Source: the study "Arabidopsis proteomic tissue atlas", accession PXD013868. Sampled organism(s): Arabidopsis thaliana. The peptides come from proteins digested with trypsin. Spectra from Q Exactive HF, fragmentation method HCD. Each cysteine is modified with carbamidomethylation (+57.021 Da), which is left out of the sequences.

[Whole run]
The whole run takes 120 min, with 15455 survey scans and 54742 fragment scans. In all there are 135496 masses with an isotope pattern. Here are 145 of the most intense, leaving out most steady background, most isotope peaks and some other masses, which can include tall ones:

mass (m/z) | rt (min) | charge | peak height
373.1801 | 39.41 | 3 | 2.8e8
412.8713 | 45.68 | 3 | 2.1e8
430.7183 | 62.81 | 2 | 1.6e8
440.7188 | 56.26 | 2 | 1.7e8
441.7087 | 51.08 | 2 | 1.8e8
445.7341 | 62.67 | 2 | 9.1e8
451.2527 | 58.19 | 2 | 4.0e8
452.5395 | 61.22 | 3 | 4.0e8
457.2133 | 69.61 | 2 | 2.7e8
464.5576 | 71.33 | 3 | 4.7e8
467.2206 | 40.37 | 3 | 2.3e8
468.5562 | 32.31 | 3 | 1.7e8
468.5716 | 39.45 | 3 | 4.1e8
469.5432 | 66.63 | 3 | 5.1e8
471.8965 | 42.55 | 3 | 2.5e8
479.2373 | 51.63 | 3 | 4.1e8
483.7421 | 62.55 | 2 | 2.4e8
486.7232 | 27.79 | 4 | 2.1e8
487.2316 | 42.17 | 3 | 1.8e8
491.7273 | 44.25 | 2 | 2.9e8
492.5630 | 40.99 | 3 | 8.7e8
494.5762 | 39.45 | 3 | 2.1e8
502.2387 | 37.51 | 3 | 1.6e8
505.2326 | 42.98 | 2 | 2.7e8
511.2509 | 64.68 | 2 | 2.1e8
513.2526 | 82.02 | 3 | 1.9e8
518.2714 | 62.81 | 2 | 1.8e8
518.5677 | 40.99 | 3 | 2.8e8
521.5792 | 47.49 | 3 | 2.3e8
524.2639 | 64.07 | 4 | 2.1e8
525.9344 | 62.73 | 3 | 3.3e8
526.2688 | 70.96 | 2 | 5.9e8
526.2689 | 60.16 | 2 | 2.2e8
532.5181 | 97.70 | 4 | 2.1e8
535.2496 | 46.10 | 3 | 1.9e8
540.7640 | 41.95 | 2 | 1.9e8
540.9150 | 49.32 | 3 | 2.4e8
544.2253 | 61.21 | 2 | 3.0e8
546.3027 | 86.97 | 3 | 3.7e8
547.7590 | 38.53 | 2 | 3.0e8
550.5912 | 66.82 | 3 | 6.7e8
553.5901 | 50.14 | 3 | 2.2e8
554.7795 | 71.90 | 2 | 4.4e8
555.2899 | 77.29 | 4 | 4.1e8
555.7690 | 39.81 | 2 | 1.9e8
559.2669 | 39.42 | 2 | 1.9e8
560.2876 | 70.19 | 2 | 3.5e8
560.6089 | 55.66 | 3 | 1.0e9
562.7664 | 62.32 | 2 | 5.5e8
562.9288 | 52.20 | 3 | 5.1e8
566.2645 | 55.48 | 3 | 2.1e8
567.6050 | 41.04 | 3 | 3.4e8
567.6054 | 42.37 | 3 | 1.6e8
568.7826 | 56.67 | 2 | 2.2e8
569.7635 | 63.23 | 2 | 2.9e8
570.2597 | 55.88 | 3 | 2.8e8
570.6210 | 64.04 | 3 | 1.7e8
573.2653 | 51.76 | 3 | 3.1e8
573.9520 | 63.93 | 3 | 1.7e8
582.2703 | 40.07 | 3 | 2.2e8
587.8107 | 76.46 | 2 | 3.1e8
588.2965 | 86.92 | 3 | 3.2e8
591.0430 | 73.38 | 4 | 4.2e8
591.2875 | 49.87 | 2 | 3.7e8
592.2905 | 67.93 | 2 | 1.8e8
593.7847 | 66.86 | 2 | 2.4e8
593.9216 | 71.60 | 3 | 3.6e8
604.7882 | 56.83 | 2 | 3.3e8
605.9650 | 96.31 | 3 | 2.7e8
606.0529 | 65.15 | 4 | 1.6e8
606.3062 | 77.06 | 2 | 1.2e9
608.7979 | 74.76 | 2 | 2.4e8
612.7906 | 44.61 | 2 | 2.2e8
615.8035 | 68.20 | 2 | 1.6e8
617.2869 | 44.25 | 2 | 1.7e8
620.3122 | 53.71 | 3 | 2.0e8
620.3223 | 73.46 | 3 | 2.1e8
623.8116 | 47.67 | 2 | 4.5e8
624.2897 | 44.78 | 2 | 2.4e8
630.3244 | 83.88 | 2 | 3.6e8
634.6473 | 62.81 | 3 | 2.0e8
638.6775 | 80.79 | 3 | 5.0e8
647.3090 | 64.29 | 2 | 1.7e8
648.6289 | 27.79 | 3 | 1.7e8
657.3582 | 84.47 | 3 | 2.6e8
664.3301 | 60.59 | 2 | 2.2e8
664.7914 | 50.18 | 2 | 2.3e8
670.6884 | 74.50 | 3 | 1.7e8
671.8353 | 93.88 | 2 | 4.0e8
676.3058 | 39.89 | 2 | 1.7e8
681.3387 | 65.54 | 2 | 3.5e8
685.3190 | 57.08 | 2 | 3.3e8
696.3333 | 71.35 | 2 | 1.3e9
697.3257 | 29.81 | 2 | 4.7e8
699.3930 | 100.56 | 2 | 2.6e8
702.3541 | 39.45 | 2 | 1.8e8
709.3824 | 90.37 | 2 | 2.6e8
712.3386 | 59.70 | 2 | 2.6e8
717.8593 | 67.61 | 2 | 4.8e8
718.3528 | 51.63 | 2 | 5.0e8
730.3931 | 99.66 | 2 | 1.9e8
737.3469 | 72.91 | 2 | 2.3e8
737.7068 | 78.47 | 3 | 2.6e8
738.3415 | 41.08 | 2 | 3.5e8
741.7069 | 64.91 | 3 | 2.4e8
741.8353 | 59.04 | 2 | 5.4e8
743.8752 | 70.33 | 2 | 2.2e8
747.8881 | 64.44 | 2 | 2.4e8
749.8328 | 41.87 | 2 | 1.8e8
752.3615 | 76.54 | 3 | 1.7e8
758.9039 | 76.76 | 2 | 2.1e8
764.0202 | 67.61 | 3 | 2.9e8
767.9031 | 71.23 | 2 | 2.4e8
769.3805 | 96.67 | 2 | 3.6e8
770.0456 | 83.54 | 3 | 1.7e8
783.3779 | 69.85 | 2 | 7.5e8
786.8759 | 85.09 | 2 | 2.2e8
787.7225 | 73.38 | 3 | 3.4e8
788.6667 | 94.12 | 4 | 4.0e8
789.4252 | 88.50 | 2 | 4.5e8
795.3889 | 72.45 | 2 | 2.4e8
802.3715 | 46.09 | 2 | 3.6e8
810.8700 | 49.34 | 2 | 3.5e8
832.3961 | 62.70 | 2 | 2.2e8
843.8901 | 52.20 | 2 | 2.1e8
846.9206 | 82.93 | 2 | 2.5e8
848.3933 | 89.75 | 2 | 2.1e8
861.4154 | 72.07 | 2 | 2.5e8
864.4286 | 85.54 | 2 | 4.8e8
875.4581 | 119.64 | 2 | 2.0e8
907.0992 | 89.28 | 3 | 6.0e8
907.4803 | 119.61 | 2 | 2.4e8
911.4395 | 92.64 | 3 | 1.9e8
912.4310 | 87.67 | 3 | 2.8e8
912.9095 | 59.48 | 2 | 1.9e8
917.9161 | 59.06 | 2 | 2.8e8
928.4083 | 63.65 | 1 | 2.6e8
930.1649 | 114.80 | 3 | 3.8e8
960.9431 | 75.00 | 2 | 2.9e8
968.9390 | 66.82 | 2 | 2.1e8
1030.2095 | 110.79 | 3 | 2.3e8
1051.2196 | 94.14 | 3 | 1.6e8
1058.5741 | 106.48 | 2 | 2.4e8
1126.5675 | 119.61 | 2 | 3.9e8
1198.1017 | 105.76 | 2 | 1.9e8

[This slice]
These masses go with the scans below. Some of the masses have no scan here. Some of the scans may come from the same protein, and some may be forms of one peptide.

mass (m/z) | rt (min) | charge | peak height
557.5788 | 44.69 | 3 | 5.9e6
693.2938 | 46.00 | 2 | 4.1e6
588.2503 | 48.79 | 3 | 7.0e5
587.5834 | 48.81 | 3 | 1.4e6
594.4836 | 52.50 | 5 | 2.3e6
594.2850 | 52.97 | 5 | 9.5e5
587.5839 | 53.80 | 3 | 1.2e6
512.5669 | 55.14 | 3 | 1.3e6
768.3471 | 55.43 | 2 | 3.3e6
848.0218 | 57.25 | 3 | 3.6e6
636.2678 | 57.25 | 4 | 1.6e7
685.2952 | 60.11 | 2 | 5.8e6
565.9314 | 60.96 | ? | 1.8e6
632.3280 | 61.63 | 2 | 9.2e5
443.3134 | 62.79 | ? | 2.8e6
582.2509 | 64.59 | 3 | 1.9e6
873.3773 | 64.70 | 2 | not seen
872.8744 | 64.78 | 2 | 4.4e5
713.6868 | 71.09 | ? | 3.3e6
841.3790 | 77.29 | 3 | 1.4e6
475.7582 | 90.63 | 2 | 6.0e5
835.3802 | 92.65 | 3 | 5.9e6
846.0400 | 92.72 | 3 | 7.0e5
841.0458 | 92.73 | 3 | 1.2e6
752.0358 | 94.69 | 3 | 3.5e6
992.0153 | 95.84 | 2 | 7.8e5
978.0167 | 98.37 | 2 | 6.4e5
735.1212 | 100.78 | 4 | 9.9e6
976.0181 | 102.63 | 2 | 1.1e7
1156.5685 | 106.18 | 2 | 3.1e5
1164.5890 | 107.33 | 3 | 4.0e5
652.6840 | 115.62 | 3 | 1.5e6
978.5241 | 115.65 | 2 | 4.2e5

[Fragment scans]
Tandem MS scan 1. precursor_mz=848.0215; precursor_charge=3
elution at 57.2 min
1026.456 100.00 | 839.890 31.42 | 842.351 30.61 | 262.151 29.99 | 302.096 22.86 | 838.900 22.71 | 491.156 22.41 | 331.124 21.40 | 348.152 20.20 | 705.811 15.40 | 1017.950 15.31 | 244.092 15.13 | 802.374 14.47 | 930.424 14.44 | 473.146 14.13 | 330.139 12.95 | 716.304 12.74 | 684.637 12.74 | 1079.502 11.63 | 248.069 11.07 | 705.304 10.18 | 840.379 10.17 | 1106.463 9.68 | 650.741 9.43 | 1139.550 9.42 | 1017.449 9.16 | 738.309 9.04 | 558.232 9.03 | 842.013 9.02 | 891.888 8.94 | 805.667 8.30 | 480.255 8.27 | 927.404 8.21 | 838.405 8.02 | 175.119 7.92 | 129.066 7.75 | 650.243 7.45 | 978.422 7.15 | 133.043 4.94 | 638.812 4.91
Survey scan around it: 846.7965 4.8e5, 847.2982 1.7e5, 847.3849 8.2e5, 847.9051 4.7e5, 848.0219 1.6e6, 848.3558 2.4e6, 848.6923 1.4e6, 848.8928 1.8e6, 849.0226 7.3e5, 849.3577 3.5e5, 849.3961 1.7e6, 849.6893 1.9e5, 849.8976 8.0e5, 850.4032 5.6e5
Match: AGDSCPTAVHDFCGHQTYFESR (confident)
From: Protein DJ-1 homolog D (DJ1D, Q9M8R4)
Annotation: 175.119 y1 | 262.151 y2 | 802.374 y6 | 930.424 y7 | 716.304 y11²⁺ | 842.351 y13²⁺ | 891.888 y14²⁺ | 927.404 y15²⁺ | 1026.456 y17²⁺ | 1106.463 y18²⁺ | 129.066 b2 | 244.092 b3 | 331.124 b4 | 491.156 b5 | 1017.449 y17-H2O²⁺ | 1017.950 y17-NH3²⁺ | 473.146 b5-H2O | 842.013 precursor-H2O³⁺ | 248.069 internal SC | 133.043 C(cam) immonium

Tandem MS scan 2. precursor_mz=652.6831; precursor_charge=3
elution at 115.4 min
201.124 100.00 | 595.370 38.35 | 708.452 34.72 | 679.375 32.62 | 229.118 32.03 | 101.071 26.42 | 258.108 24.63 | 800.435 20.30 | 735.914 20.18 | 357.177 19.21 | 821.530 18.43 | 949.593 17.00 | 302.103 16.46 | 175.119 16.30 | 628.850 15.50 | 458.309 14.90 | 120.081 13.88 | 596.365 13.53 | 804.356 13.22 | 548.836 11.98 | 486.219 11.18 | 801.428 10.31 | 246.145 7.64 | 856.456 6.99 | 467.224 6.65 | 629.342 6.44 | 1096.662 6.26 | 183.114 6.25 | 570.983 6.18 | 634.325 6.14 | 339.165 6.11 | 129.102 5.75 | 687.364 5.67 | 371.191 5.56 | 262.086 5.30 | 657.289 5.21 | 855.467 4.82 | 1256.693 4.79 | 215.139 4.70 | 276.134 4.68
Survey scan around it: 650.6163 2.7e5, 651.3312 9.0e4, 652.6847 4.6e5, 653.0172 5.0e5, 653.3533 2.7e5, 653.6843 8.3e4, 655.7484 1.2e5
Match: DLQELTCFQLLHALVR (confident)
From: Exportin-4 (At3g04490, A0A1I9LPW2)
Annotation: 175.119 y1 | 458.309 y4 | 595.370 y5 | 708.452 y6 | 821.530 y7 | 949.593 y8 | 1096.662 y9 | 548.836 y9²⁺ | 1256.693 y10 | 628.850 y10²⁺ | 679.375 y11²⁺ | 735.914 y12²⁺ | 800.435 y13²⁺ | 229.118 b2 | 357.177 b3 | 486.219 b4 | 855.467 y14-H2O²⁺ | 339.165 b3-H2O | 201.124 a2 | 215.139 internal LT | 258.108 internal QE | 262.086 internal TC | 276.134 internal FQ | 371.191 internal LQE | 101.071 Q immonium | 120.081 F immonium

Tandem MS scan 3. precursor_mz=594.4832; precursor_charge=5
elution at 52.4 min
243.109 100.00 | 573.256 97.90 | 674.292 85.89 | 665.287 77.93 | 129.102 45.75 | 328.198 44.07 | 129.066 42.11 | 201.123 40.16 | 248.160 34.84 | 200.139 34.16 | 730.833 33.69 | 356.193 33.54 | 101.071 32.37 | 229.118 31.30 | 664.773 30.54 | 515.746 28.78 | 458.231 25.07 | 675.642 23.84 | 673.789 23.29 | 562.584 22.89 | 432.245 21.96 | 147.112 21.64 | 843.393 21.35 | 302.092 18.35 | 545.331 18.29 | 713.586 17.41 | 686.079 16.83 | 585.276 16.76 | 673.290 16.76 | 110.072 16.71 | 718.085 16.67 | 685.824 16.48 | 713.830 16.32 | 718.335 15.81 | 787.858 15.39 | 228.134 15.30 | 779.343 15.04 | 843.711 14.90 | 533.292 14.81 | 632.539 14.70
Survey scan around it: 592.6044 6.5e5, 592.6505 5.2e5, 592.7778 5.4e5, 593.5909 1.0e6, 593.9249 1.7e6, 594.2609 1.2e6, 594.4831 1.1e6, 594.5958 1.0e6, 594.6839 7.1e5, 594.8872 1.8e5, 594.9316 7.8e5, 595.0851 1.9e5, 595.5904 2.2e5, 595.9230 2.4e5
Match: unidentified

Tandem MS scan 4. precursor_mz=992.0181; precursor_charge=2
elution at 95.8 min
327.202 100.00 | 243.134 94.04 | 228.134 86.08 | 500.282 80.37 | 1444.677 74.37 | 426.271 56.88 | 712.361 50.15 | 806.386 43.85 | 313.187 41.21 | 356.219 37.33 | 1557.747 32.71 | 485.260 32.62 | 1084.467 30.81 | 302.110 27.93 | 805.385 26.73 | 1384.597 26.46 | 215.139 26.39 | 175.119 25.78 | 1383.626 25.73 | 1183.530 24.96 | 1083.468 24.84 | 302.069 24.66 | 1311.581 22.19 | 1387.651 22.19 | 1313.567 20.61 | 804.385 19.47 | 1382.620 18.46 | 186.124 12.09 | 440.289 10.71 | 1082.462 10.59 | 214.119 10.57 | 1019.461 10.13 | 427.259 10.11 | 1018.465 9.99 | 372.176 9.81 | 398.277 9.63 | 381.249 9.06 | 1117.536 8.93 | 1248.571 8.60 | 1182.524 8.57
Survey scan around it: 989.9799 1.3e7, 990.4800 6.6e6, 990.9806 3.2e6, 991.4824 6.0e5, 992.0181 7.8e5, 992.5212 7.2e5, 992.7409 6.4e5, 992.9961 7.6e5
Match: LNVVLGGGTW[Dioxidation]LEPDPIDR (unlikely)
From: Protein DJ-1 homolog D (DJ1D, Q9M8R4), if the peptide is right
Annotation: 175.119 y1 | 500.282 y4 | 712.361 y6 | 1387.651 y12 | 1444.677 y13 | 1557.747 y14 | 228.134 b2 | 327.202 b3 | 426.271 b4 | 398.277 a4 | 186.124 internal NV-CO | 214.119 internal NV | 215.139 internal LE-CO | 243.134 internal LE | 313.187 internal NVV

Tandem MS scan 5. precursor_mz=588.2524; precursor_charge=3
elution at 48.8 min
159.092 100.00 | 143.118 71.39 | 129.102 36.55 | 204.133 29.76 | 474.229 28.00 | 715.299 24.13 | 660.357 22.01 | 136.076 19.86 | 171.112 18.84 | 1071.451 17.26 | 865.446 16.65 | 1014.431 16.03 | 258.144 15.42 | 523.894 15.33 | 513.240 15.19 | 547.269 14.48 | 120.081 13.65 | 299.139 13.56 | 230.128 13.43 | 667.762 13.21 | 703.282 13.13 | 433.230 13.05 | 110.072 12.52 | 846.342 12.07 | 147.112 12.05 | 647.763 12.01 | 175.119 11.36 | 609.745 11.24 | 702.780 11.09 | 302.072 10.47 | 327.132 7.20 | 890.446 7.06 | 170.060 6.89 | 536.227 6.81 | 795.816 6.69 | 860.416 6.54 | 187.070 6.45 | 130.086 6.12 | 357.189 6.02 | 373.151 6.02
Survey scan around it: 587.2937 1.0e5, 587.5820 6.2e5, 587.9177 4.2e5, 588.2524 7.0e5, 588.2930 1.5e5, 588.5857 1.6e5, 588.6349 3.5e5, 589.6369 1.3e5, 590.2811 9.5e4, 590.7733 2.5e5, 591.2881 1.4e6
Match: AVWADM[Oxidation]GPAMSDHGDGK as its M+2 isotope (confident)
From: Probable protein S-acyltransferase 7 (PAT07, Q0WQK2)
Annotation: 147.112 y1 | 204.133 y2 | 513.240 y5 | 715.299 y7 | 846.342 y8 | 1014.431 y10 | 1071.451 y11 | 536.227 y11²⁺ | 609.745 y12²⁺ | 702.780 y14²⁺ | 795.816 y15²⁺ | 171.112 b2 | 357.189 b3 | 129.102 y1-H2O | 130.086 y1-NH3 | 143.118 a2 | 187.070 internal AD | 373.151 internal WAD | 110.072 H immonium | 159.092 W immonium | 703.282 y14²⁺ M+1

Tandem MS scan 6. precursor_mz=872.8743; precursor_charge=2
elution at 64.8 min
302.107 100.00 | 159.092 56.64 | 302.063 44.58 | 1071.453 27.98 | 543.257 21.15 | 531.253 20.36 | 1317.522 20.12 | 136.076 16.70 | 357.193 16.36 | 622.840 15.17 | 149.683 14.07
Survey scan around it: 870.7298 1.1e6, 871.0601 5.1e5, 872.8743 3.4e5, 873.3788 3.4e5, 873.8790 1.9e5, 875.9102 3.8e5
Match: AVWADMGPAMSDHGDGK (probable)
From: Probable protein S-acyltransferase 7 (PAT07, Q0WQK2)
Annotation: 1071.453 y11 | 1317.522 y13 | 357.193 b3 | 543.257 b5 | 159.092 W immonium

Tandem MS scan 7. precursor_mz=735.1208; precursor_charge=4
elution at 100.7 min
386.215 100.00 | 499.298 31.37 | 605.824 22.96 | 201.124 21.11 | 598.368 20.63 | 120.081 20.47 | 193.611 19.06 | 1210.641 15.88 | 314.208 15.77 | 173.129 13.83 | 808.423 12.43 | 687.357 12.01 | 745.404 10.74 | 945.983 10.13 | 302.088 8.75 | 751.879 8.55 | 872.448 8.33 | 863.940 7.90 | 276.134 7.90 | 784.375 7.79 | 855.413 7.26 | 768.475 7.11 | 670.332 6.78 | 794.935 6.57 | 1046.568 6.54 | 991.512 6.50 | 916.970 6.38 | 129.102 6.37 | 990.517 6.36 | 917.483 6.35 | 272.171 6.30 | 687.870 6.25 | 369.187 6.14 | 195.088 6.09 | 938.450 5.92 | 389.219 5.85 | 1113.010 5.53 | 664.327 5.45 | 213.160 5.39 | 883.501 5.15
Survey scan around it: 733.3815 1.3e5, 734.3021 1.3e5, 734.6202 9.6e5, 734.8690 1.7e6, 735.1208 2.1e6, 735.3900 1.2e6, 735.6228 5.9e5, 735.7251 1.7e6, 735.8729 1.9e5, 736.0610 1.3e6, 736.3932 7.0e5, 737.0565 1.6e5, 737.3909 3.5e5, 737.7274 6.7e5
Match: GHNFTLNATFDEVDLSKYDGLVIPGGR as its M+2 isotope (confident)
From: Protein DJ-1 homolog D (DJ1D, Q9M8R4)
Annotation: 386.215 y4 | 193.611 y4²⁺ | 499.298 y5 | 598.368 y6 | 768.475 y8 | 883.501 y9 | 1046.568 y10 | 745.404 y14²⁺ | 794.935 y15²⁺ | 916.970 y17²⁺ | 990.517 y18²⁺ | 195.088 b2 | 670.332 b6 | 784.375 b7 | 855.413 b8 | 1113.010 b20²⁺ | 369.187 y4-NH3 | 938.450 b9-H2O | 173.129 internal LS-CO | 201.124 internal LS | 213.160 internal LV | 120.081 F immonium

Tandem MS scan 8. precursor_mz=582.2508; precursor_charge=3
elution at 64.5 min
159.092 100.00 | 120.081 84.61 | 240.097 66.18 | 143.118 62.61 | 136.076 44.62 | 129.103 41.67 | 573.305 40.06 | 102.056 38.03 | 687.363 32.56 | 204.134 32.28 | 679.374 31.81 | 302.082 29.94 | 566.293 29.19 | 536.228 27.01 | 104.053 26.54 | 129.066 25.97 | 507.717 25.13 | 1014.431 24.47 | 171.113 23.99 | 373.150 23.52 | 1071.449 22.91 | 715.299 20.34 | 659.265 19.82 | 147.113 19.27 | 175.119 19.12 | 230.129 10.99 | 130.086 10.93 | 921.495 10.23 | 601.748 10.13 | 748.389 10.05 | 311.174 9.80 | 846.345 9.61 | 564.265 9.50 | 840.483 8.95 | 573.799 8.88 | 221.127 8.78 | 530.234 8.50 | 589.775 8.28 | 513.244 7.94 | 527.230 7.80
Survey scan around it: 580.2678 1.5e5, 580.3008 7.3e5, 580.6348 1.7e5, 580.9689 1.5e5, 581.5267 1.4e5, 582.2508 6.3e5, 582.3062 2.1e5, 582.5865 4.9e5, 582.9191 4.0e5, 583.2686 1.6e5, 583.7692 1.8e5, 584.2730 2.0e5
Match: AVWADMGPAMSDHGDGK (confident)
From: Probable protein S-acyltransferase 7 (PAT07, Q0WQK2)
Annotation: 147.113 y1 | 204.134 y2 | 513.244 y5 | 715.299 y7 | 846.345 y8 | 1014.431 y10 | 507.717 y10²⁺ | 1071.449 y11 | 536.228 y11²⁺ | 601.748 y12²⁺ | 659.265 y13²⁺ | 171.113 b2 | 129.103 y1-H2O | 130.086 y1-NH3 | 143.118 a2 | 373.150 internal WAD | 104.053 M immonium | 159.092 W immonium

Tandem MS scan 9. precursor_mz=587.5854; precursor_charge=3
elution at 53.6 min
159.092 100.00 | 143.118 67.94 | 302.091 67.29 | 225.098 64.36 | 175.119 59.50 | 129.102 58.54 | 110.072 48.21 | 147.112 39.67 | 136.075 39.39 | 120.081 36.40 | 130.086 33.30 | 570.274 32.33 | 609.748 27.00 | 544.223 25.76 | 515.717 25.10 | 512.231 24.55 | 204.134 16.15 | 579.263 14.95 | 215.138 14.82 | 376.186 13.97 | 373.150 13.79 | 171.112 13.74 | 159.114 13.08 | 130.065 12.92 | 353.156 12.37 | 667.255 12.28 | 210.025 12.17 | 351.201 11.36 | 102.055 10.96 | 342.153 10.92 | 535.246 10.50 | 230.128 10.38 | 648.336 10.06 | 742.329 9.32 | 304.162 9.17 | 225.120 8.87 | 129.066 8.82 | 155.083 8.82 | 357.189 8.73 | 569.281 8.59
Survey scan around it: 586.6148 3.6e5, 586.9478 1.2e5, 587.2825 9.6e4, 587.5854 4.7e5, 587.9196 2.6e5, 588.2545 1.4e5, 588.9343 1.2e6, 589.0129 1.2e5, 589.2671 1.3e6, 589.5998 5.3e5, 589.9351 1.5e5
Compared with scan 8, the neutral mass is about 16.00 Da heavier. Shared peaks include that scan's b2, y1 and y2. Shifted by that mass, divided by the ion's charge: scan 8's y10²⁺ to 515.717, y11²⁺ to 544.223, y12²⁺ to 609.748, y13²⁺ to 667.255.
Match: AVWADMGPAM[Oxidation]SDHGDGK (confident)
From: Probable protein S-acyltransferase 7 (PAT07, Q0WQK2)
Annotation: 147.112 y1 | 204.134 y2 | 376.186 y4 | 515.717 y10²⁺ | 544.223 y11²⁺ | 609.748 y12²⁺ | 667.255 y13²⁺ | 171.112 b2 | 357.189 b3 | 129.102 y1-H2O | 130.086 y1-NH3 | 512.231 y11-CH4SO²⁺ | 143.118 a2 | 155.083 internal GP | 373.150 internal WAD | 110.072 H immonium | 159.092 W immonium

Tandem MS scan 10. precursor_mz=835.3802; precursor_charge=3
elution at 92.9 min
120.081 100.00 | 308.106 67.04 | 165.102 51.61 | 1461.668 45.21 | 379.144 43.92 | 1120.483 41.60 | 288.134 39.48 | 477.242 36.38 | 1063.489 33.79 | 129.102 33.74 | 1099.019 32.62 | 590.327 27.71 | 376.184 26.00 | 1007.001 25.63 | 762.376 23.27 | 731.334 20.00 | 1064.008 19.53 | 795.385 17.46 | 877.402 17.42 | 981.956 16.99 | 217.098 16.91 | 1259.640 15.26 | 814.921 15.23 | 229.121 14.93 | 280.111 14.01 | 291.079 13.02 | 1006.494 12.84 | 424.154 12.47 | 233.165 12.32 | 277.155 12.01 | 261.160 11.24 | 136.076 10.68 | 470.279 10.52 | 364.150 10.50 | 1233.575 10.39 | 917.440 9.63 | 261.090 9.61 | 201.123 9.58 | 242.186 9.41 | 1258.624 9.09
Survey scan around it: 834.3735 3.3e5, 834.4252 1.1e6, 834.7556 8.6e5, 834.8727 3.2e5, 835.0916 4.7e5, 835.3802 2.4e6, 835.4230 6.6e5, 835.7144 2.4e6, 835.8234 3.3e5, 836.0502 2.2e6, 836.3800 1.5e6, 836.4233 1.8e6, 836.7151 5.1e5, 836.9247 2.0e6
Match: FCAYEMLKPMIGGEDGDIGTSGR (confident)
From: Calcium-dependent mitochondrial ATP-magnesium/phosphate carrier protein 3 (APC3, Q9LY28)
Annotation: 477.242 y5 | 590.327 y6 | 762.376 y8 | 877.402 y9 | 1120.483 y12 | 1233.575 y13 | 1461.668 y15 | 731.334 y15²⁺ | 795.385 y16²⁺ | 917.440 y18²⁺ | 1099.019 y21²⁺ | 308.106 b2 | 379.144 b3 | 280.111 a2 | 201.123 internal DI-CO | 229.121 internal DI | 242.186 internal LK | 261.090 internal EM | 364.150 internal AYE | 424.154 internal YEM | 470.279 internal MLKP | 120.081 F immonium | 136.076 Y immonium

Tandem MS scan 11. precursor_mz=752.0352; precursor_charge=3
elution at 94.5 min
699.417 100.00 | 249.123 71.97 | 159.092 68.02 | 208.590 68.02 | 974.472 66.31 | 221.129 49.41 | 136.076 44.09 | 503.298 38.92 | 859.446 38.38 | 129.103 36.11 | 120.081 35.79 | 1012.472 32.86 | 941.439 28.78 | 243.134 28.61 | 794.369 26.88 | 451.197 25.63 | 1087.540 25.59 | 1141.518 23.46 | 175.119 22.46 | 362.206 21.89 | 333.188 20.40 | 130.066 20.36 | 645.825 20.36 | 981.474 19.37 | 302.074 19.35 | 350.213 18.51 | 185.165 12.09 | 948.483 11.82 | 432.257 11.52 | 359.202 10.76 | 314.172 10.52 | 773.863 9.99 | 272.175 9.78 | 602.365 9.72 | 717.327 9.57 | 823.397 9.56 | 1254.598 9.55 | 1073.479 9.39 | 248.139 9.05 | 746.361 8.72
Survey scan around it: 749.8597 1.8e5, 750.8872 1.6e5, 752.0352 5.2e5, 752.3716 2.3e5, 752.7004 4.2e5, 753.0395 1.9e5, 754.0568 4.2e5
Match: QKFDLEGYWLDCPVAVSAR (confident)
From: Exportin-4 (At3g04490, A0A1I9LPW2)
Annotation: 175.119 y1 | 333.188 y3 | 432.257 y4 | 503.298 y5 | 602.365 y6 | 699.417 y7 | 350.213 y7²⁺ | 859.446 y8 | 974.472 y9 | 1087.540 y10 | 981.474 b8 | 120.081 b2-H2O²⁺ | 746.361 precursor-NH3³⁺ | 243.134 internal LE | 136.076 Y immonium | 159.092 W immonium

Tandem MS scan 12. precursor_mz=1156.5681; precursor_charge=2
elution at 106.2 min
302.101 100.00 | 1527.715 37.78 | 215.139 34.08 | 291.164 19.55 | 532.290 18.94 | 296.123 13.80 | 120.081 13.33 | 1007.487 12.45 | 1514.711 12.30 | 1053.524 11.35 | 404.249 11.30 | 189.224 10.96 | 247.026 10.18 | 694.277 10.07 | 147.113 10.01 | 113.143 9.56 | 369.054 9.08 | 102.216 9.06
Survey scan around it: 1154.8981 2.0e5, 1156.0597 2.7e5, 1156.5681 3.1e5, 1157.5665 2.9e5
Match: TLIENTLDSICAFSDDIISGK (probable)
From: Glucose-6-phosphate isomerase 1, chloroplastic (PGI1, Q8H103)
Annotation: 147.113 y1 | 291.164 y3 | 404.249 y4 | 1527.715 y14 | 215.139 b2 | 120.081 F immonium

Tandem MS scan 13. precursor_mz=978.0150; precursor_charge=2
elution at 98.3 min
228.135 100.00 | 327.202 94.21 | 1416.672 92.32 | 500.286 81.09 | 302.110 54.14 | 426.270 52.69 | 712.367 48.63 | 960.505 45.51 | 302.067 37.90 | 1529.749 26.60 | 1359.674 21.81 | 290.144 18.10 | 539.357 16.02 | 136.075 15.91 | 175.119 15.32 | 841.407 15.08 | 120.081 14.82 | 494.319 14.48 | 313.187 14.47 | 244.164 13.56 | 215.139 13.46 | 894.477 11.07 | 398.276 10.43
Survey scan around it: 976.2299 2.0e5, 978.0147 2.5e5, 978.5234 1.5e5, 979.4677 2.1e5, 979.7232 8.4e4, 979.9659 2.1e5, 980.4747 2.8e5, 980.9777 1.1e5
Match: LNVVLGGGTW[Trp->Kynurenin]LEPDPIDR (probable)
From: Protein DJ-1 homolog D (DJ1D, Q9M8R4)
Annotation: 175.119 y1 | 290.144 y2 | 500.286 y4 | 712.367 y6 | 841.407 y7 | 1359.674 y12 | 1416.672 y13 | 1529.749 y14 | 228.135 b2 | 327.202 b3 | 426.270 b4 | 539.357 b5 | 398.276 a4 | 313.187 internal NVV

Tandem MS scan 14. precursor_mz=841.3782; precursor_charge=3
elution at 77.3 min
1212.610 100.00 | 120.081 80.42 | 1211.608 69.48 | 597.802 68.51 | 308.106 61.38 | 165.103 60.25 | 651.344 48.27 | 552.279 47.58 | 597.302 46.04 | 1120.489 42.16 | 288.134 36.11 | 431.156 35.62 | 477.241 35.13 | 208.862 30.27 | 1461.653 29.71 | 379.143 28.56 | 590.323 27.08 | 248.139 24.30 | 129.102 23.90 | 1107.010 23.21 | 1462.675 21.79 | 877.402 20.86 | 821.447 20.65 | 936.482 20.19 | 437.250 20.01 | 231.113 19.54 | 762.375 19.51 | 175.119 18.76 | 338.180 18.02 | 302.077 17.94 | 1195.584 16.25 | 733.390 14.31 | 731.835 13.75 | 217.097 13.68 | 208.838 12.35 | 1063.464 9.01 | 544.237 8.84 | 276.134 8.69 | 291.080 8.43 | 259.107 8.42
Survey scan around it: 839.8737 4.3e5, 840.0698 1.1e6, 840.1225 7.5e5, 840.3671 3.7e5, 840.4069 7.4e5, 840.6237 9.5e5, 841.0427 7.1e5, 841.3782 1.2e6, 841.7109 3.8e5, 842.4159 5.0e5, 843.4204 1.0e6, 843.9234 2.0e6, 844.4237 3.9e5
Match: FCAYEM[Oxidation]LKPMIGGEDGDIGTSGR as its M+2 isotope (likely); or FCAYEMLKPM[Oxidation]IGGEDGDIGTSGR as its M+2 isotope (unlikely)
From: Calcium-dependent mitochondrial ATP-magnesium/phosphate carrier protein 3 (APC3, Q9LY28)
Annotation for the leading candidate: 175.119 y1 | 477.241 y5 | 590.323 y6 | 762.375 y8 | 877.402 y9 | 1063.464 y11 | 1120.489 y12 | 1461.653 y15 | 1107.010 y21²⁺ | 308.106 b2 | 379.143 b3 | 120.081 F immonium

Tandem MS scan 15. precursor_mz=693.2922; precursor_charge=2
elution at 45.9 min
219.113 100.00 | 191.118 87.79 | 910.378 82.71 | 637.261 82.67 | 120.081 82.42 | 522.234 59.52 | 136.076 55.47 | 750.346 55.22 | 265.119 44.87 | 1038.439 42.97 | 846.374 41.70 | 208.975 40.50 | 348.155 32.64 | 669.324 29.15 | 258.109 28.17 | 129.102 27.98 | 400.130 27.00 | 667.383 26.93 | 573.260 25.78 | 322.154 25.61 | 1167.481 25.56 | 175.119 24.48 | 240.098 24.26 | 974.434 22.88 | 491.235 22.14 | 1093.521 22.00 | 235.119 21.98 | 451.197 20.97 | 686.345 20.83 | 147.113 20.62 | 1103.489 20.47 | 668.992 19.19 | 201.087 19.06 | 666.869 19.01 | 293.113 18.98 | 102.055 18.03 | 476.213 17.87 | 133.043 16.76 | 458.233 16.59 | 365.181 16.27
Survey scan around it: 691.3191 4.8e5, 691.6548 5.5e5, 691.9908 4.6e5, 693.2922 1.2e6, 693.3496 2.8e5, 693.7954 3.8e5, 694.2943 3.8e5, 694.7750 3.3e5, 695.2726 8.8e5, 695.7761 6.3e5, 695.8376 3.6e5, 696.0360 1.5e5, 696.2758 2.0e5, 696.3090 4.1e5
Match: FAEQCLDAEM[Oxidation]R (confident)
From: Exportin-4 (At3g04490, A0A1I9LPW2)
Annotation: 175.119 y1 | 322.154 y2 | 451.197 y3 | 522.234 y4 | 637.261 y5 | 750.346 y6 | 910.378 y7 | 1038.439 y8 | 1167.481 y9 | 219.113 b2 | 348.155 b3 | 476.213 b4 | 458.233 y4-CH4SO | 573.260 y5-CH4SO | 686.345 y6-CH4SO | 846.374 y7-CH4SO | 974.434 y8-CH4SO | 191.118 a2 | 201.087 internal AE | 240.098 internal EQ-H2O | 258.109 internal EQ | 102.055 E immonium | 120.081 F immonium | 133.043 C(cam) immonium

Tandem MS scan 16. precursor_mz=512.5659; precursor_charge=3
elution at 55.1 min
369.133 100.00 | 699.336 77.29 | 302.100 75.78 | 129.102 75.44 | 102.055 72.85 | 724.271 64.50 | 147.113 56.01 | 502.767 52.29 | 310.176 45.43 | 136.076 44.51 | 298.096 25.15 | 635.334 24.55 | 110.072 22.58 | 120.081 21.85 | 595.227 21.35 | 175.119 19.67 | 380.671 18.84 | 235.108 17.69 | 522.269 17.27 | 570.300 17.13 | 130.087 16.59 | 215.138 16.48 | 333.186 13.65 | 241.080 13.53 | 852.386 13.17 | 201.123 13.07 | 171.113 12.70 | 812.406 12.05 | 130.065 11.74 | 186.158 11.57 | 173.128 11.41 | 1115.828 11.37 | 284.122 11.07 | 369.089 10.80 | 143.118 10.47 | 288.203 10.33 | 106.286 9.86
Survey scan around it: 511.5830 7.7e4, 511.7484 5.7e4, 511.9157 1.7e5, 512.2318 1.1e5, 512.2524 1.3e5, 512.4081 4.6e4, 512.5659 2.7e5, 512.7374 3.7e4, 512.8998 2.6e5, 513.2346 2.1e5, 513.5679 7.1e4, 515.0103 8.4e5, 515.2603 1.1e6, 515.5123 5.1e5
Match: CHAPEEIEM[Oxidation]IYK (confident)
From: Glucose-6-phosphate isomerase 1, chloroplastic (PGI1, Q8H103)
Annotation: 147.113 y1 | 310.176 y2 | 570.300 y4 | 699.336 y5 | 298.096 b2 | 369.133 b3 | 595.227 b5 | 724.271 b6 | 129.102 y1-H2O | 130.087 y1-NH3 | 102.055 E immonium | 110.072 H immonium | 136.076 Y immonium

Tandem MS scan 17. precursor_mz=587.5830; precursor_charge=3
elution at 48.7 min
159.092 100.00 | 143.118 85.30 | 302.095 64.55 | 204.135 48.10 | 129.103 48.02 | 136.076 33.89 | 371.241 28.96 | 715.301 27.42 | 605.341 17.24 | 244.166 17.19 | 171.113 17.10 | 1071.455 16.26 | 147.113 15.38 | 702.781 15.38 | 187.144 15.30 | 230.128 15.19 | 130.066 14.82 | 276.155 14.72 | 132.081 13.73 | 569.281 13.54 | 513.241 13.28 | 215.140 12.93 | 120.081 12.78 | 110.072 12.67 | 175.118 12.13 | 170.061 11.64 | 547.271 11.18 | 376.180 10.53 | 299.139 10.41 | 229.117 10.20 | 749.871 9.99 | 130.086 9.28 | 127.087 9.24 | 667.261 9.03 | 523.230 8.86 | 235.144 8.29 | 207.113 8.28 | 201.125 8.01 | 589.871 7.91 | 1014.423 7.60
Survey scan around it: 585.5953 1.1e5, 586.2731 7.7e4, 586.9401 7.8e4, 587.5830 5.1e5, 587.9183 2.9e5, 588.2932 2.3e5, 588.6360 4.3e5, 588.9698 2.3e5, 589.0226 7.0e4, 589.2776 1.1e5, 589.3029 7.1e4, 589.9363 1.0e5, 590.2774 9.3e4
The same precursor as scan 9, but 5 min earlier. A modification may sit on another residue here, which would move the fragments between the two sites. Recurring here: that scan's b2, y1, y2, y4 and y13²⁺.
Match: AVWADM[Oxidation]GPAMSDHGDGK (confident)
From: Probable protein S-acyltransferase 7 (PAT07, Q0WQK2)
Annotation: 147.113 y1 | 204.135 y2 | 376.180 y4 | 513.241 y5 | 715.301 y7 | 1014.423 y10 | 1071.455 y11 | 667.261 y13²⁺ | 702.781 y14²⁺ | 171.113 b2 | 129.103 y1-H2O | 130.086 y1-NH3 | 143.118 a2 | 110.072 H immonium | 159.092 W immonium

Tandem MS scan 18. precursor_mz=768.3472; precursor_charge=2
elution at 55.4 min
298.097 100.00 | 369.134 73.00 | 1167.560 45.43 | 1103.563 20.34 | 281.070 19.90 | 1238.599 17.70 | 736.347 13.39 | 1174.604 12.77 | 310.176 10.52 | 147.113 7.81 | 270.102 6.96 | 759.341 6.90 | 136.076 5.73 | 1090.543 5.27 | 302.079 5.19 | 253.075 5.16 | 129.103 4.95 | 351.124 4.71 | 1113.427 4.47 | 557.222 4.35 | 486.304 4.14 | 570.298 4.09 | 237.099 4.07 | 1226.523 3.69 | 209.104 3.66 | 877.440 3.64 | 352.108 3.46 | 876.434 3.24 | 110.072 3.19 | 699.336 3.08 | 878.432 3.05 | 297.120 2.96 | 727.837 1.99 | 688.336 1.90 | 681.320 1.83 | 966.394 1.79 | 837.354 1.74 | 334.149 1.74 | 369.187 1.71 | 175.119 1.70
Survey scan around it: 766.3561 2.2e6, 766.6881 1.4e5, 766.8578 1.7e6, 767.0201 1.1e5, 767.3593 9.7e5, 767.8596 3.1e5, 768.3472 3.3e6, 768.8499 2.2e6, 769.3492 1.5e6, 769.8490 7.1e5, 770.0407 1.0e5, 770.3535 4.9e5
The same neutral mass as scan 16, in a different charge state and at about the same time. The peaks in common include scan 16's b2, b3, y1, y2, y4 and y5.
Match: CHAPEEIEM[Oxidation]IYK (confident)
From: Glucose-6-phosphate isomerase 1, chloroplastic (PGI1, Q8H103)
Annotation: 147.113 y1 | 310.176 y2 | 570.298 y4 | 699.336 y5 | 1167.560 y9 | 1238.599 y10 | 688.336 y11²⁺ | 298.097 b2 | 369.134 b3 | 837.354 b7 | 966.394 b8 | 1113.427 b9 | 557.222 b9²⁺ | 1226.523 b10 | 129.103 y1-H2O | 681.320 y5-H2O | 1103.563 y9-CH4SO | 1174.604 y10-CH4SO | 351.124 b3-H2O | 270.102 a2 | 736.347 precursor-CH4SO²⁺ | 759.341 precursor-H2O²⁺ | 209.104 internal HA | 110.072 H immonium | 136.076 Y immonium

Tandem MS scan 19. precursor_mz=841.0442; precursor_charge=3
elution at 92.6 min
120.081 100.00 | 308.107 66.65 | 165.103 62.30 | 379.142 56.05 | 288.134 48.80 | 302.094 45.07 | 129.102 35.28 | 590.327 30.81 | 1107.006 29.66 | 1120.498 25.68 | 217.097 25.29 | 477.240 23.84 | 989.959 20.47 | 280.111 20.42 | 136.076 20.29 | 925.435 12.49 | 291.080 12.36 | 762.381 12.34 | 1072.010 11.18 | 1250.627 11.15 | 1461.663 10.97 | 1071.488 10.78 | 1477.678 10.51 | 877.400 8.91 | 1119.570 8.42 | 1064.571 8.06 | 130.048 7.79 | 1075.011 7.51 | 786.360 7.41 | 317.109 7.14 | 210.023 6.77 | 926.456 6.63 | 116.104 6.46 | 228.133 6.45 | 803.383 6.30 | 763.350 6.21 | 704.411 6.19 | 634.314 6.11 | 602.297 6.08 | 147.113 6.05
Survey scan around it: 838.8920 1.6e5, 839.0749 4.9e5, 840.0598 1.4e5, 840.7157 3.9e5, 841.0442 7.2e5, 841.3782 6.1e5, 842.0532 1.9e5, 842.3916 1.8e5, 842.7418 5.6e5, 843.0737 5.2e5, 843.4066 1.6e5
Match: FCAYEMLKPM[Oxidation]IGGEDGDIGTSGR as its M+1 isotope (likely); or FCAYEM[Oxidation]LKPMIGGEDGDIGTSGR as its M+1 isotope (unlikely)
From: Calcium-dependent mitochondrial ATP-magnesium/phosphate carrier protein 3 (APC3, Q9LY28)
Annotation for the leading candidate: 477.240 y5 | 590.327 y6 | 762.381 y8 | 877.400 y9 | 1120.498 y12 | 1477.678 y15 | 803.383 y16²⁺ | 925.435 y18²⁺ | 989.959 y19²⁺ | 1071.488 y20²⁺ | 1107.006 y21²⁺ | 308.107 b2 | 379.142 b3 | 1075.011 y21-CH4SO²⁺ | 280.111 a2 | 228.133 internal IGG | 120.081 F immonium | 136.076 Y immonium

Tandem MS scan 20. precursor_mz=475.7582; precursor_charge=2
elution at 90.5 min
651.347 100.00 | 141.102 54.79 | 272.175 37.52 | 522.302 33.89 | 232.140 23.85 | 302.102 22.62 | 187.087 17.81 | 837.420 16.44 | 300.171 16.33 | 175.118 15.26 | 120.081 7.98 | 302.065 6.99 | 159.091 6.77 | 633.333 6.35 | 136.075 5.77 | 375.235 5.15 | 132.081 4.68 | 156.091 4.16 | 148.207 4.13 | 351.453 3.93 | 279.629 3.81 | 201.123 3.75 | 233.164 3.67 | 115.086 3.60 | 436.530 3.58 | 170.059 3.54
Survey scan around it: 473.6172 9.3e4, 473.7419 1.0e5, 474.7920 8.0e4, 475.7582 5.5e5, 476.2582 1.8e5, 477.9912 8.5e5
Match: LWEFSLR (confident)
From: NAD(P)-binding Rossmann-fold superfamily protein (At4g11410, A0A654FN91)
Annotation: 175.118 y1 | 375.235 y3 | 522.302 y4 | 651.347 y5 | 837.420 y6 | 300.171 b2 | 633.333 y5-H2O | 272.175 a2 | 201.123 internal SL | 120.081 F immonium | 159.091 W immonium

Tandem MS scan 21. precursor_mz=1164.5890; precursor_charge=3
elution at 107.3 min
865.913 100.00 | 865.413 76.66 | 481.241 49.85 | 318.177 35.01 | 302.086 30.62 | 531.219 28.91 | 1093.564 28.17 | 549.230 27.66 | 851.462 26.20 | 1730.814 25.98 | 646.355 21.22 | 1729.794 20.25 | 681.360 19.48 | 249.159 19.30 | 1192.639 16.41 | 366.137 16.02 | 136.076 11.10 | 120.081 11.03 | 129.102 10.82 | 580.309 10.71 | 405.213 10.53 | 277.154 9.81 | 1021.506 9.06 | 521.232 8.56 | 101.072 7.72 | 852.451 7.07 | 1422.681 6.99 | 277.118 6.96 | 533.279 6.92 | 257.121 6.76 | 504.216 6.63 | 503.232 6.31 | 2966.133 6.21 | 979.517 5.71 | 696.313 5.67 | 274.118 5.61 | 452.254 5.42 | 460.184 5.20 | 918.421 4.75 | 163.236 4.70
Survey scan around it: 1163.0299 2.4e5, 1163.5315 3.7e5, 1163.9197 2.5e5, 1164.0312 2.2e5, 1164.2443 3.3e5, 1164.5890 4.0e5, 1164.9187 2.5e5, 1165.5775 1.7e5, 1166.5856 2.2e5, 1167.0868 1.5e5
Match: YLQQLVM[Oxidation]ESLGKEFDLDGNTVNQGLTVYGNK as its M+2 isotope (probable)
From: Glucose-6-phosphate isomerase 1, chloroplastic (PGI1, Q8H103)
Annotation: 318.177 y3 | 481.241 y4 | 580.309 y5 | 681.360 y6 | 851.462 y8 | 979.517 y9 | 1093.564 y10 | 1192.639 y11 | 1422.681 y26²⁺ | 277.154 b2 | 405.213 b3 | 533.279 b4 | 646.355 b5 | 1021.506 b8 | 129.102 y1-H2O | 249.159 a2 | 277.118 internal EF | 101.072 Q immonium | 120.081 F immonium | 136.076 Y immonium

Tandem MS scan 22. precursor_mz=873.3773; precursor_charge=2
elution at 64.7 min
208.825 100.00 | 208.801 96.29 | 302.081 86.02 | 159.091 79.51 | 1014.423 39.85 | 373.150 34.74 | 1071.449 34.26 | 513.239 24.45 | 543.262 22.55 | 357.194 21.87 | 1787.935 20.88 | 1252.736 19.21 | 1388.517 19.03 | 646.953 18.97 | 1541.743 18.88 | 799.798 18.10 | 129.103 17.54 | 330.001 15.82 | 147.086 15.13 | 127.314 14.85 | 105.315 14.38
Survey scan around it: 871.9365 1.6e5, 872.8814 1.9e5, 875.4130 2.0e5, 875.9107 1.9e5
Match: AVWADMGPAMSDHGDGK as its M+1 isotope (probable)
From: Probable protein S-acyltransferase 7 (PAT07, Q0WQK2)
Annotation: 513.239 y5 | 1014.423 y10 | 1071.449 y11 | 357.194 b3 | 543.262 b5 | 129.103 y1-H2O | 373.150 internal WAD | 159.091 W immonium

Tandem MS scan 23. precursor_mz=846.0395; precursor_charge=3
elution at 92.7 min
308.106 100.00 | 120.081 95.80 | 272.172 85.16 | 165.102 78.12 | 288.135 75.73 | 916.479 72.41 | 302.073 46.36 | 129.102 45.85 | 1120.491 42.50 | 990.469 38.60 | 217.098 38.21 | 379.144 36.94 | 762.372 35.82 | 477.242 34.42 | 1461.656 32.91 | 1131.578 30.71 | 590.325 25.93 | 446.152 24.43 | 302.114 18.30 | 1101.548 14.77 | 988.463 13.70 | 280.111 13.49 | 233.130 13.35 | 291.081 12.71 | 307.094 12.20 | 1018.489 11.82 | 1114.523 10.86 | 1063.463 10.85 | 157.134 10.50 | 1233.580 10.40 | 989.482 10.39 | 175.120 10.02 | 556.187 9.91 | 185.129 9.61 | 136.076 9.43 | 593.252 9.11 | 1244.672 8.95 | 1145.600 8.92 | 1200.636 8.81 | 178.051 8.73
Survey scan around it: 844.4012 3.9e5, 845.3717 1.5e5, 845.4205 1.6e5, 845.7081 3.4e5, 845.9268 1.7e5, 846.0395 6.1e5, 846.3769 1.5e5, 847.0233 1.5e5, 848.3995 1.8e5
Compared with scan 10, this peptide measures about 31.98 Da heavier. Recurring here: that scan's b2, b3, y5, y6, y8, y12 and y13.
Match: FCAYEM[Oxidation]LKPM[Oxidation]IGGEDGDIGTSGR (probable)
From: Calcium-dependent mitochondrial ATP-magnesium/phosphate carrier protein 3 (APC3, Q9LY28)
Annotation: 175.120 y1 | 477.242 y5 | 590.325 y6 | 762.372 y8 | 1063.463 y11 | 1120.491 y12 | 1233.580 y13 | 308.106 b2 | 379.144 b3 | 280.111 a2 | 120.081 F immonium | 136.076 Y immonium

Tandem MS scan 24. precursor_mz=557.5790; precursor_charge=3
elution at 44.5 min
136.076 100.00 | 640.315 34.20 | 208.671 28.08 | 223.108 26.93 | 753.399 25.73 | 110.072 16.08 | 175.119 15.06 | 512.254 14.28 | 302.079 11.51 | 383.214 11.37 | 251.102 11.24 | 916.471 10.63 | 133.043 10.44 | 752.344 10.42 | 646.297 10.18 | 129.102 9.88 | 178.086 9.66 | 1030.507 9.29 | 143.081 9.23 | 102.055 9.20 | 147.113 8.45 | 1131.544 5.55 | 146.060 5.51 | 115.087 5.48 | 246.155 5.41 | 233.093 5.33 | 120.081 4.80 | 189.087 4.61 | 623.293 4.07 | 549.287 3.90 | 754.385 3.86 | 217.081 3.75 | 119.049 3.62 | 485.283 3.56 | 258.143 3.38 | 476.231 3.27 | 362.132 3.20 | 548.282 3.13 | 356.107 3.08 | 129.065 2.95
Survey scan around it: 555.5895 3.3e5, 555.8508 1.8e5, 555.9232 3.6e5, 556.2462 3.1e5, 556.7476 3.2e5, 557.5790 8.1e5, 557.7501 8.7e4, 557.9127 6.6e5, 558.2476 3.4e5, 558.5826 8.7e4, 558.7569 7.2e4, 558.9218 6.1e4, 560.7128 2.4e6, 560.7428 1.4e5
Match: YSECTNYLQEHAR (confident)
From: ZFYVE26-like TPR repeats domain-containing protein (C24_LOCUS8816, A0A5S9X165)
Annotation: 175.119 y1 | 246.155 y2 | 383.214 y3 | 512.254 y4 | 640.315 y5 | 753.399 y6 | 916.471 y7 | 1030.507 y8 | 1131.544 y9 | 646.297 y10²⁺ | 251.102 b2 | 623.293 y5-NH3 | 233.093 b2-H2O | 362.132 b3-H2O | 223.108 a2 | 189.087 internal SE-CO | 217.081 internal SE | 102.055 E immonium | 110.072 H immonium | 133.043 C(cam) immonium | 136.076 Y immonium

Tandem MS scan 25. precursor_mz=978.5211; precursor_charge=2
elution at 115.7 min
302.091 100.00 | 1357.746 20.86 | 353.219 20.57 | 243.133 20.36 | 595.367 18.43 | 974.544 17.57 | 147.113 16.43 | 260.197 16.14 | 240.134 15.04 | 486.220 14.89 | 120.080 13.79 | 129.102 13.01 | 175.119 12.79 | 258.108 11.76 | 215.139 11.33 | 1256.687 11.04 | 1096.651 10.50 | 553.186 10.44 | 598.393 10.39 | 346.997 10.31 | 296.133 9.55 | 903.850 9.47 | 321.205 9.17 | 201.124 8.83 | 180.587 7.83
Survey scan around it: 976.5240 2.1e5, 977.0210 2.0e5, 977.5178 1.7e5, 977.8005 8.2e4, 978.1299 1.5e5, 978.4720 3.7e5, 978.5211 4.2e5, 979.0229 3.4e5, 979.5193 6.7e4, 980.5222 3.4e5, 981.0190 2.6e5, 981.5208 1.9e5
The same neutral mass as scan 2, in a different charge state and at about the same time. The peaks in common include scan 2's b4, y1, y5, y9 and y10.
Match: DLQELTCFQLLHALVR (probable)
From: Exportin-4 (At3g04490, A0A1I9LPW2)
Annotation: 175.119 y1 | 595.367 y5 | 1096.651 y9 | 1256.687 y10 | 1357.746 y11 | 486.220 b4 | 201.124 a2 | 120.080 F immonium

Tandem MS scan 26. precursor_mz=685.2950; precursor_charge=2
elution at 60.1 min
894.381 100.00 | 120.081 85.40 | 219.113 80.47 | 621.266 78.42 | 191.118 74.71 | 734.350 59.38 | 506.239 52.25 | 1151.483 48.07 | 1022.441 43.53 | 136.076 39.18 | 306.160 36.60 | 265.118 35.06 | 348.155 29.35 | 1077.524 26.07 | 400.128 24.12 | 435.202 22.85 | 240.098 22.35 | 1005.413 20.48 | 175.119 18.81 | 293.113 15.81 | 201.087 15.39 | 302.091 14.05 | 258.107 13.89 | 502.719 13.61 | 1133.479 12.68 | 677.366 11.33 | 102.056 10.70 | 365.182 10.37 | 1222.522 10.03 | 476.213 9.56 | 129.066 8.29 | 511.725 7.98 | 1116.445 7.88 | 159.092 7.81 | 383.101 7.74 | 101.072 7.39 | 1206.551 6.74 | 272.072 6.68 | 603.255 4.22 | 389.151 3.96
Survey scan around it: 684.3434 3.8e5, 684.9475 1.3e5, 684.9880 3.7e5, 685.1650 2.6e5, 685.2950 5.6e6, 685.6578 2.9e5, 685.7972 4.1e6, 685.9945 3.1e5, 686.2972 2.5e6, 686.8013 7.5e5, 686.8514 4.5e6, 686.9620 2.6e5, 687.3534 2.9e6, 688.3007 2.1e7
Against scan 15, the neutral mass is about 15.99 Da lighter. Shared peaks include that scan's b2, b3, b4 and y1. Shifted by that mass: scan 15's y2 to 306.160, y3 to 435.202, y4 to 506.239, y5 to 621.266, y6 to 734.350.
Match: FAEQCLDAEMR (confident)
From: Exportin-4 (At3g04490, A0A1I9LPW2)
Annotation: 175.119 y1 | 306.160 y2 | 435.202 y3 | 506.239 y4 | 621.266 y5 | 734.350 y6 | 894.381 y7 | 1022.441 y8 | 511.725 y8²⁺ | 1151.483 y9 | 1222.522 y10 | 219.113 b2 | 348.155 b3 | 476.213 b4 | 603.255 y5-H2O | 1005.413 y8-NH3 | 502.719 y8-H2O²⁺ | 1133.479 y9-H2O | 191.118 a2 | 201.087 internal AE | 240.098 internal EQ-H2O | 258.107 internal EQ | 389.151 internal CLD | 101.072 Q immonium | 102.056 E immonium | 120.081 F immonium

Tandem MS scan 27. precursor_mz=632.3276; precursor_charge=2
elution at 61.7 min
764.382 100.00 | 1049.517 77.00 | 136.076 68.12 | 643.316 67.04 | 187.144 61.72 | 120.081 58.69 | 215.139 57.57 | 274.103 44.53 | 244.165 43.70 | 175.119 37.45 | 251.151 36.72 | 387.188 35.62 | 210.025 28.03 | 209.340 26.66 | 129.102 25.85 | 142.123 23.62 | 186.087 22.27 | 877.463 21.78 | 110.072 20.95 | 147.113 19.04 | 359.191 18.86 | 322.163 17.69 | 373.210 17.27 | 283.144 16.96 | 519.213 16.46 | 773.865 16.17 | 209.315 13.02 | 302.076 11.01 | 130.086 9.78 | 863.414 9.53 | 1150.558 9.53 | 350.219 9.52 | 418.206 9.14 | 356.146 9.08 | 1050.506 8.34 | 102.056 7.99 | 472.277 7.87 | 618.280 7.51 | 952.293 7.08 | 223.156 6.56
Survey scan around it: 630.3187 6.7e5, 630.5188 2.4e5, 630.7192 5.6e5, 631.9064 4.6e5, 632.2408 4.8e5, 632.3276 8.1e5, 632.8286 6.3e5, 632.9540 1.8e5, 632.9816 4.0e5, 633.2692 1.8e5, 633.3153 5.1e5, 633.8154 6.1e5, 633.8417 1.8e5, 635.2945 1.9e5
Match: LTGDIPEEYVK (confident)
From: Leucine-rich repeat-containing N-terminal plant-type domain-containing protein (At3g17640, A0A5S9XD31)
Annotation: 147.113 y1 | 764.382 y6 | 877.463 y7 | 1049.517 y9 | 1150.558 y10 | 215.139 b2 | 387.188 b4 | 129.102 y1-H2O | 130.086 y1-NH3 | 187.144 a2 | 244.165 a3 | 359.191 a4 | 274.103 internal TGD | 356.146 internal PEE | 618.280 internal PEEYV | 102.056 E immonium | 136.076 Y immonium

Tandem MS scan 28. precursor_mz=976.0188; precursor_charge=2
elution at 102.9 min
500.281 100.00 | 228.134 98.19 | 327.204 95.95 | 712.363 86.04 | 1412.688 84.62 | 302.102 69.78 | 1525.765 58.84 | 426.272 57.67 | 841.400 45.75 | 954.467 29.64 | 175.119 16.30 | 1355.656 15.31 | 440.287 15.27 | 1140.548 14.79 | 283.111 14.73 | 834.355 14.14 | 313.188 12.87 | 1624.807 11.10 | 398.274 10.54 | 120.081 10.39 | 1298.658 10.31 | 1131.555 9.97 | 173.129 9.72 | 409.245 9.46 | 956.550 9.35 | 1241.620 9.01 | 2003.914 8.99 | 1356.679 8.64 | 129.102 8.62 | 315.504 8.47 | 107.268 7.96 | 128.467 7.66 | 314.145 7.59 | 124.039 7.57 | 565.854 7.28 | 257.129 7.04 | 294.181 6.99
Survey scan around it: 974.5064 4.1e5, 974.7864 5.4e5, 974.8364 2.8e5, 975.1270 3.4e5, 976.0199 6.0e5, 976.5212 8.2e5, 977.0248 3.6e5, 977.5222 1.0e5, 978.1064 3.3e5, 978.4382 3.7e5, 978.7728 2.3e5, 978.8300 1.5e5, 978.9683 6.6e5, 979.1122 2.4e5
Relative to scan 13, the neutral mass is about 3.99 Da lighter. Shared peaks include that scan's b2, b3, b4, y1, y4, y6 and y7. Shifted by that mass: scan 13's y12 to 1355.656, y13 to 1412.688, y14 to 1525.765.
Match: LNVVLGGGTWLEPDPIDR (confident)
From: Protein DJ-1 homolog D (DJ1D, Q9M8R4)
Annotation: 175.119 y1 | 500.281 y4 | 712.363 y6 | 841.400 y7 | 1140.548 y9 | 1241.620 y10 | 1298.658 y11 | 1355.656 y12 | 1412.688 y13 | 1525.765 y14 | 1624.807 y15 | 228.134 b2 | 327.204 b3 | 426.272 b4 | 409.245 b4-NH3 | 398.274 a4 | 313.188 internal NVV

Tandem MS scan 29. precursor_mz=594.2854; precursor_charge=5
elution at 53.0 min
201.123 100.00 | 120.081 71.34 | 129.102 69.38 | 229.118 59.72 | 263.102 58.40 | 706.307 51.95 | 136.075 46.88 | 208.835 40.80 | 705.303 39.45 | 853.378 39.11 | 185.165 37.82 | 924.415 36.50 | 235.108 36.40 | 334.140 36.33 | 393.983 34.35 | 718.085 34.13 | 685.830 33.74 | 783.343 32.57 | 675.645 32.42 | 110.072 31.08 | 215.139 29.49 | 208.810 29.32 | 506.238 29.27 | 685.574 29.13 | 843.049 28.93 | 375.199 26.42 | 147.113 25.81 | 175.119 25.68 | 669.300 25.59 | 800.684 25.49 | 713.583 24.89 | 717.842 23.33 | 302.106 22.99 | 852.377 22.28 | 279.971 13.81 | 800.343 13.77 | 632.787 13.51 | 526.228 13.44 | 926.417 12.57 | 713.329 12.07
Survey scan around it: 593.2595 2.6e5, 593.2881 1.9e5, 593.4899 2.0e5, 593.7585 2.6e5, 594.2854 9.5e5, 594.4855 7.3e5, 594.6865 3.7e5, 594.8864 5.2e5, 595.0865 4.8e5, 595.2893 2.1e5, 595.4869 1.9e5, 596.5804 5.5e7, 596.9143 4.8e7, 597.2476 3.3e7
Match: VEIVKDCVPPREEHVEHMNYMAER (probable)
From: Glutathione S-transferase U5 (GSTU5, P46421)
Annotation: 175.119 y1 | 375.199 y3 | 506.238 y4 | 669.300 y5 | 783.343 y6 | 526.228 y8²⁺ | 675.645 y16³⁺ | 800.343 y19³⁺ | 843.049 y20³⁺ | 229.118 b2 | 201.123 a2 | 110.072 H immonium | 136.075 Y immonium | 800.684 y19³⁺ M+1

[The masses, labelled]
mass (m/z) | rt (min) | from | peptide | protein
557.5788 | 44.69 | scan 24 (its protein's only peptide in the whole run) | YSECTNYLQEHAR | ZFYVE26-like TPR repeats domain-containing protein (A0A5S9X165) (rests on one peptide)
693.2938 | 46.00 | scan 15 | FAEQCLDAEM[Oxidation]R | Exportin-4 (A0A1I9LPW2)
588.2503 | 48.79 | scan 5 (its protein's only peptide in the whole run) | AVWADM[Oxidation]GPAMSDHGDGK as its M+2 isotope | PAT07 (rests on one peptide)
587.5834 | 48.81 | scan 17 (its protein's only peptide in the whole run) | AVWADM[Oxidation]GPAMSDHGDGK | PAT07 (rests on one peptide)
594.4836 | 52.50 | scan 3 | unknown | -
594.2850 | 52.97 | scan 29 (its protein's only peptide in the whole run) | VEIVKDCVPPREEHVEHMNYMAER | GSTU5 (rests on one peptide)
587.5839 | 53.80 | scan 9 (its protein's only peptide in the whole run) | AVWADMGPAM[Oxidation]SDHGDGK | PAT07 (rests on one peptide)
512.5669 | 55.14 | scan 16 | CHAPEEIEM[Oxidation]IYK | PGI1
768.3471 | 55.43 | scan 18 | CHAPEEIEM[Oxidation]IYK | PGI1
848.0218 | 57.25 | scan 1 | AGDSCPTAVHDFCGHQTYFESR | DJ1D
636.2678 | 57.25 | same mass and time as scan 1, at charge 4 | AGDSCPTAVHDFCGHQTYFESR | DJ1D
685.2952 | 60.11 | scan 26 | FAEQCLDAEMR | Exportin-4 (A0A1I9LPW2)
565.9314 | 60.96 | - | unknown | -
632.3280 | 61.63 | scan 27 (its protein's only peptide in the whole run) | LTGDIPEEYVK | Leucine-rich repeat-containing N-terminal plant-type domain-containing protein (A0A5S9XD31) (rests on one peptide)
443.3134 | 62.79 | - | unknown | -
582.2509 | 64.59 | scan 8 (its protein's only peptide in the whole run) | AVWADMGPAMSDHGDGK | PAT07 (rests on one peptide)
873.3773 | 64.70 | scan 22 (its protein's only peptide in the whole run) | AVWADMGPAMSDHGDGK as its M+1 isotope | PAT07 (rests on one peptide)
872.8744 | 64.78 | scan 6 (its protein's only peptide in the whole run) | AVWADMGPAMSDHGDGK | PAT07 (rests on one peptide)
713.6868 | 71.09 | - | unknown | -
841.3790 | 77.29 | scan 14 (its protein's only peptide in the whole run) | FCAYEM[Oxidation]LKPMIGGEDGDIGTSGR as its M+2 isotope (site uncertain) | APC3 (rests on one peptide)
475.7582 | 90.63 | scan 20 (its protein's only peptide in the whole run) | LWEFSLR | NAD(P)-binding Rossmann-fold superfamily protein (A0A654FN91) (rests on one peptide)
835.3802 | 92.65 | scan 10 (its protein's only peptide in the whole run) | FCAYEMLKPMIGGEDGDIGTSGR | APC3 (rests on one peptide)
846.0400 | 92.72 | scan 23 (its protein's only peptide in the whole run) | FCAYEM[Oxidation]LKPM[Oxidation]IGGEDGDIGTSGR | APC3 (rests on one peptide)
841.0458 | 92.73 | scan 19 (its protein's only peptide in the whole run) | FCAYEMLKPM[Oxidation]IGGEDGDIGTSGR as its M+1 isotope (site uncertain) | APC3 (rests on one peptide)
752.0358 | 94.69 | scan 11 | QKFDLEGYWLDCPVAVSAR | Exportin-4 (A0A1I9LPW2)
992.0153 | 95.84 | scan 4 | LNVVLGGGTW[Dioxidation]LEPDPIDR (only a guess) | DJ1D, if the peptide is right
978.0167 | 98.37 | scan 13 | LNVVLGGGTW[Trp->Kynurenin]LEPDPIDR | DJ1D
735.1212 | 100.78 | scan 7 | GHNFTLNATFDEVDLSKYDGLVIPGGR as its M+2 isotope | DJ1D
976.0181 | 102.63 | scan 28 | LNVVLGGGTWLEPDPIDR | DJ1D
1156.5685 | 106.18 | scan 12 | TLIENTLDSICAFSDDIISGK | PGI1
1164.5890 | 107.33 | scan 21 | YLQQLVM[Oxidation]ESLGKEFDLDGNTVNQGLTVYGNK as its M+2 isotope | PGI1
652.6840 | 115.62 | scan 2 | DLQELTCFQLLHALVR | Exportin-4 (A0A1I9LPW2)
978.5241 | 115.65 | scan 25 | DLQELTCFQLLHALVR | Exportin-4 (A0A1I9LPW2)

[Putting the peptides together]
- Scans 1, 7, 13 and 28: 3 peptides of Protein DJ-1 homolog D (DJ1D, Q9M8R4). These scans cover residues 43-91 and 338-355 of its 388 residues. Scan 4 may belong here too.
- Scans 2, 11, 15, 25 and 26: 3 peptides of Exportin-4 (At3g04490, A0A1I9LPW2). These scans cover residues 401-419, 701-711 and 790-805 of its 1256 residues.
- Scans 12, 16, 18 and 21: 3 peptides of Glucose-6-phosphate isomerase 1, chloroplastic (PGI1, Q8H103). These scans cover residues 153-173, 385-415 and 564-575 of its 613 residues.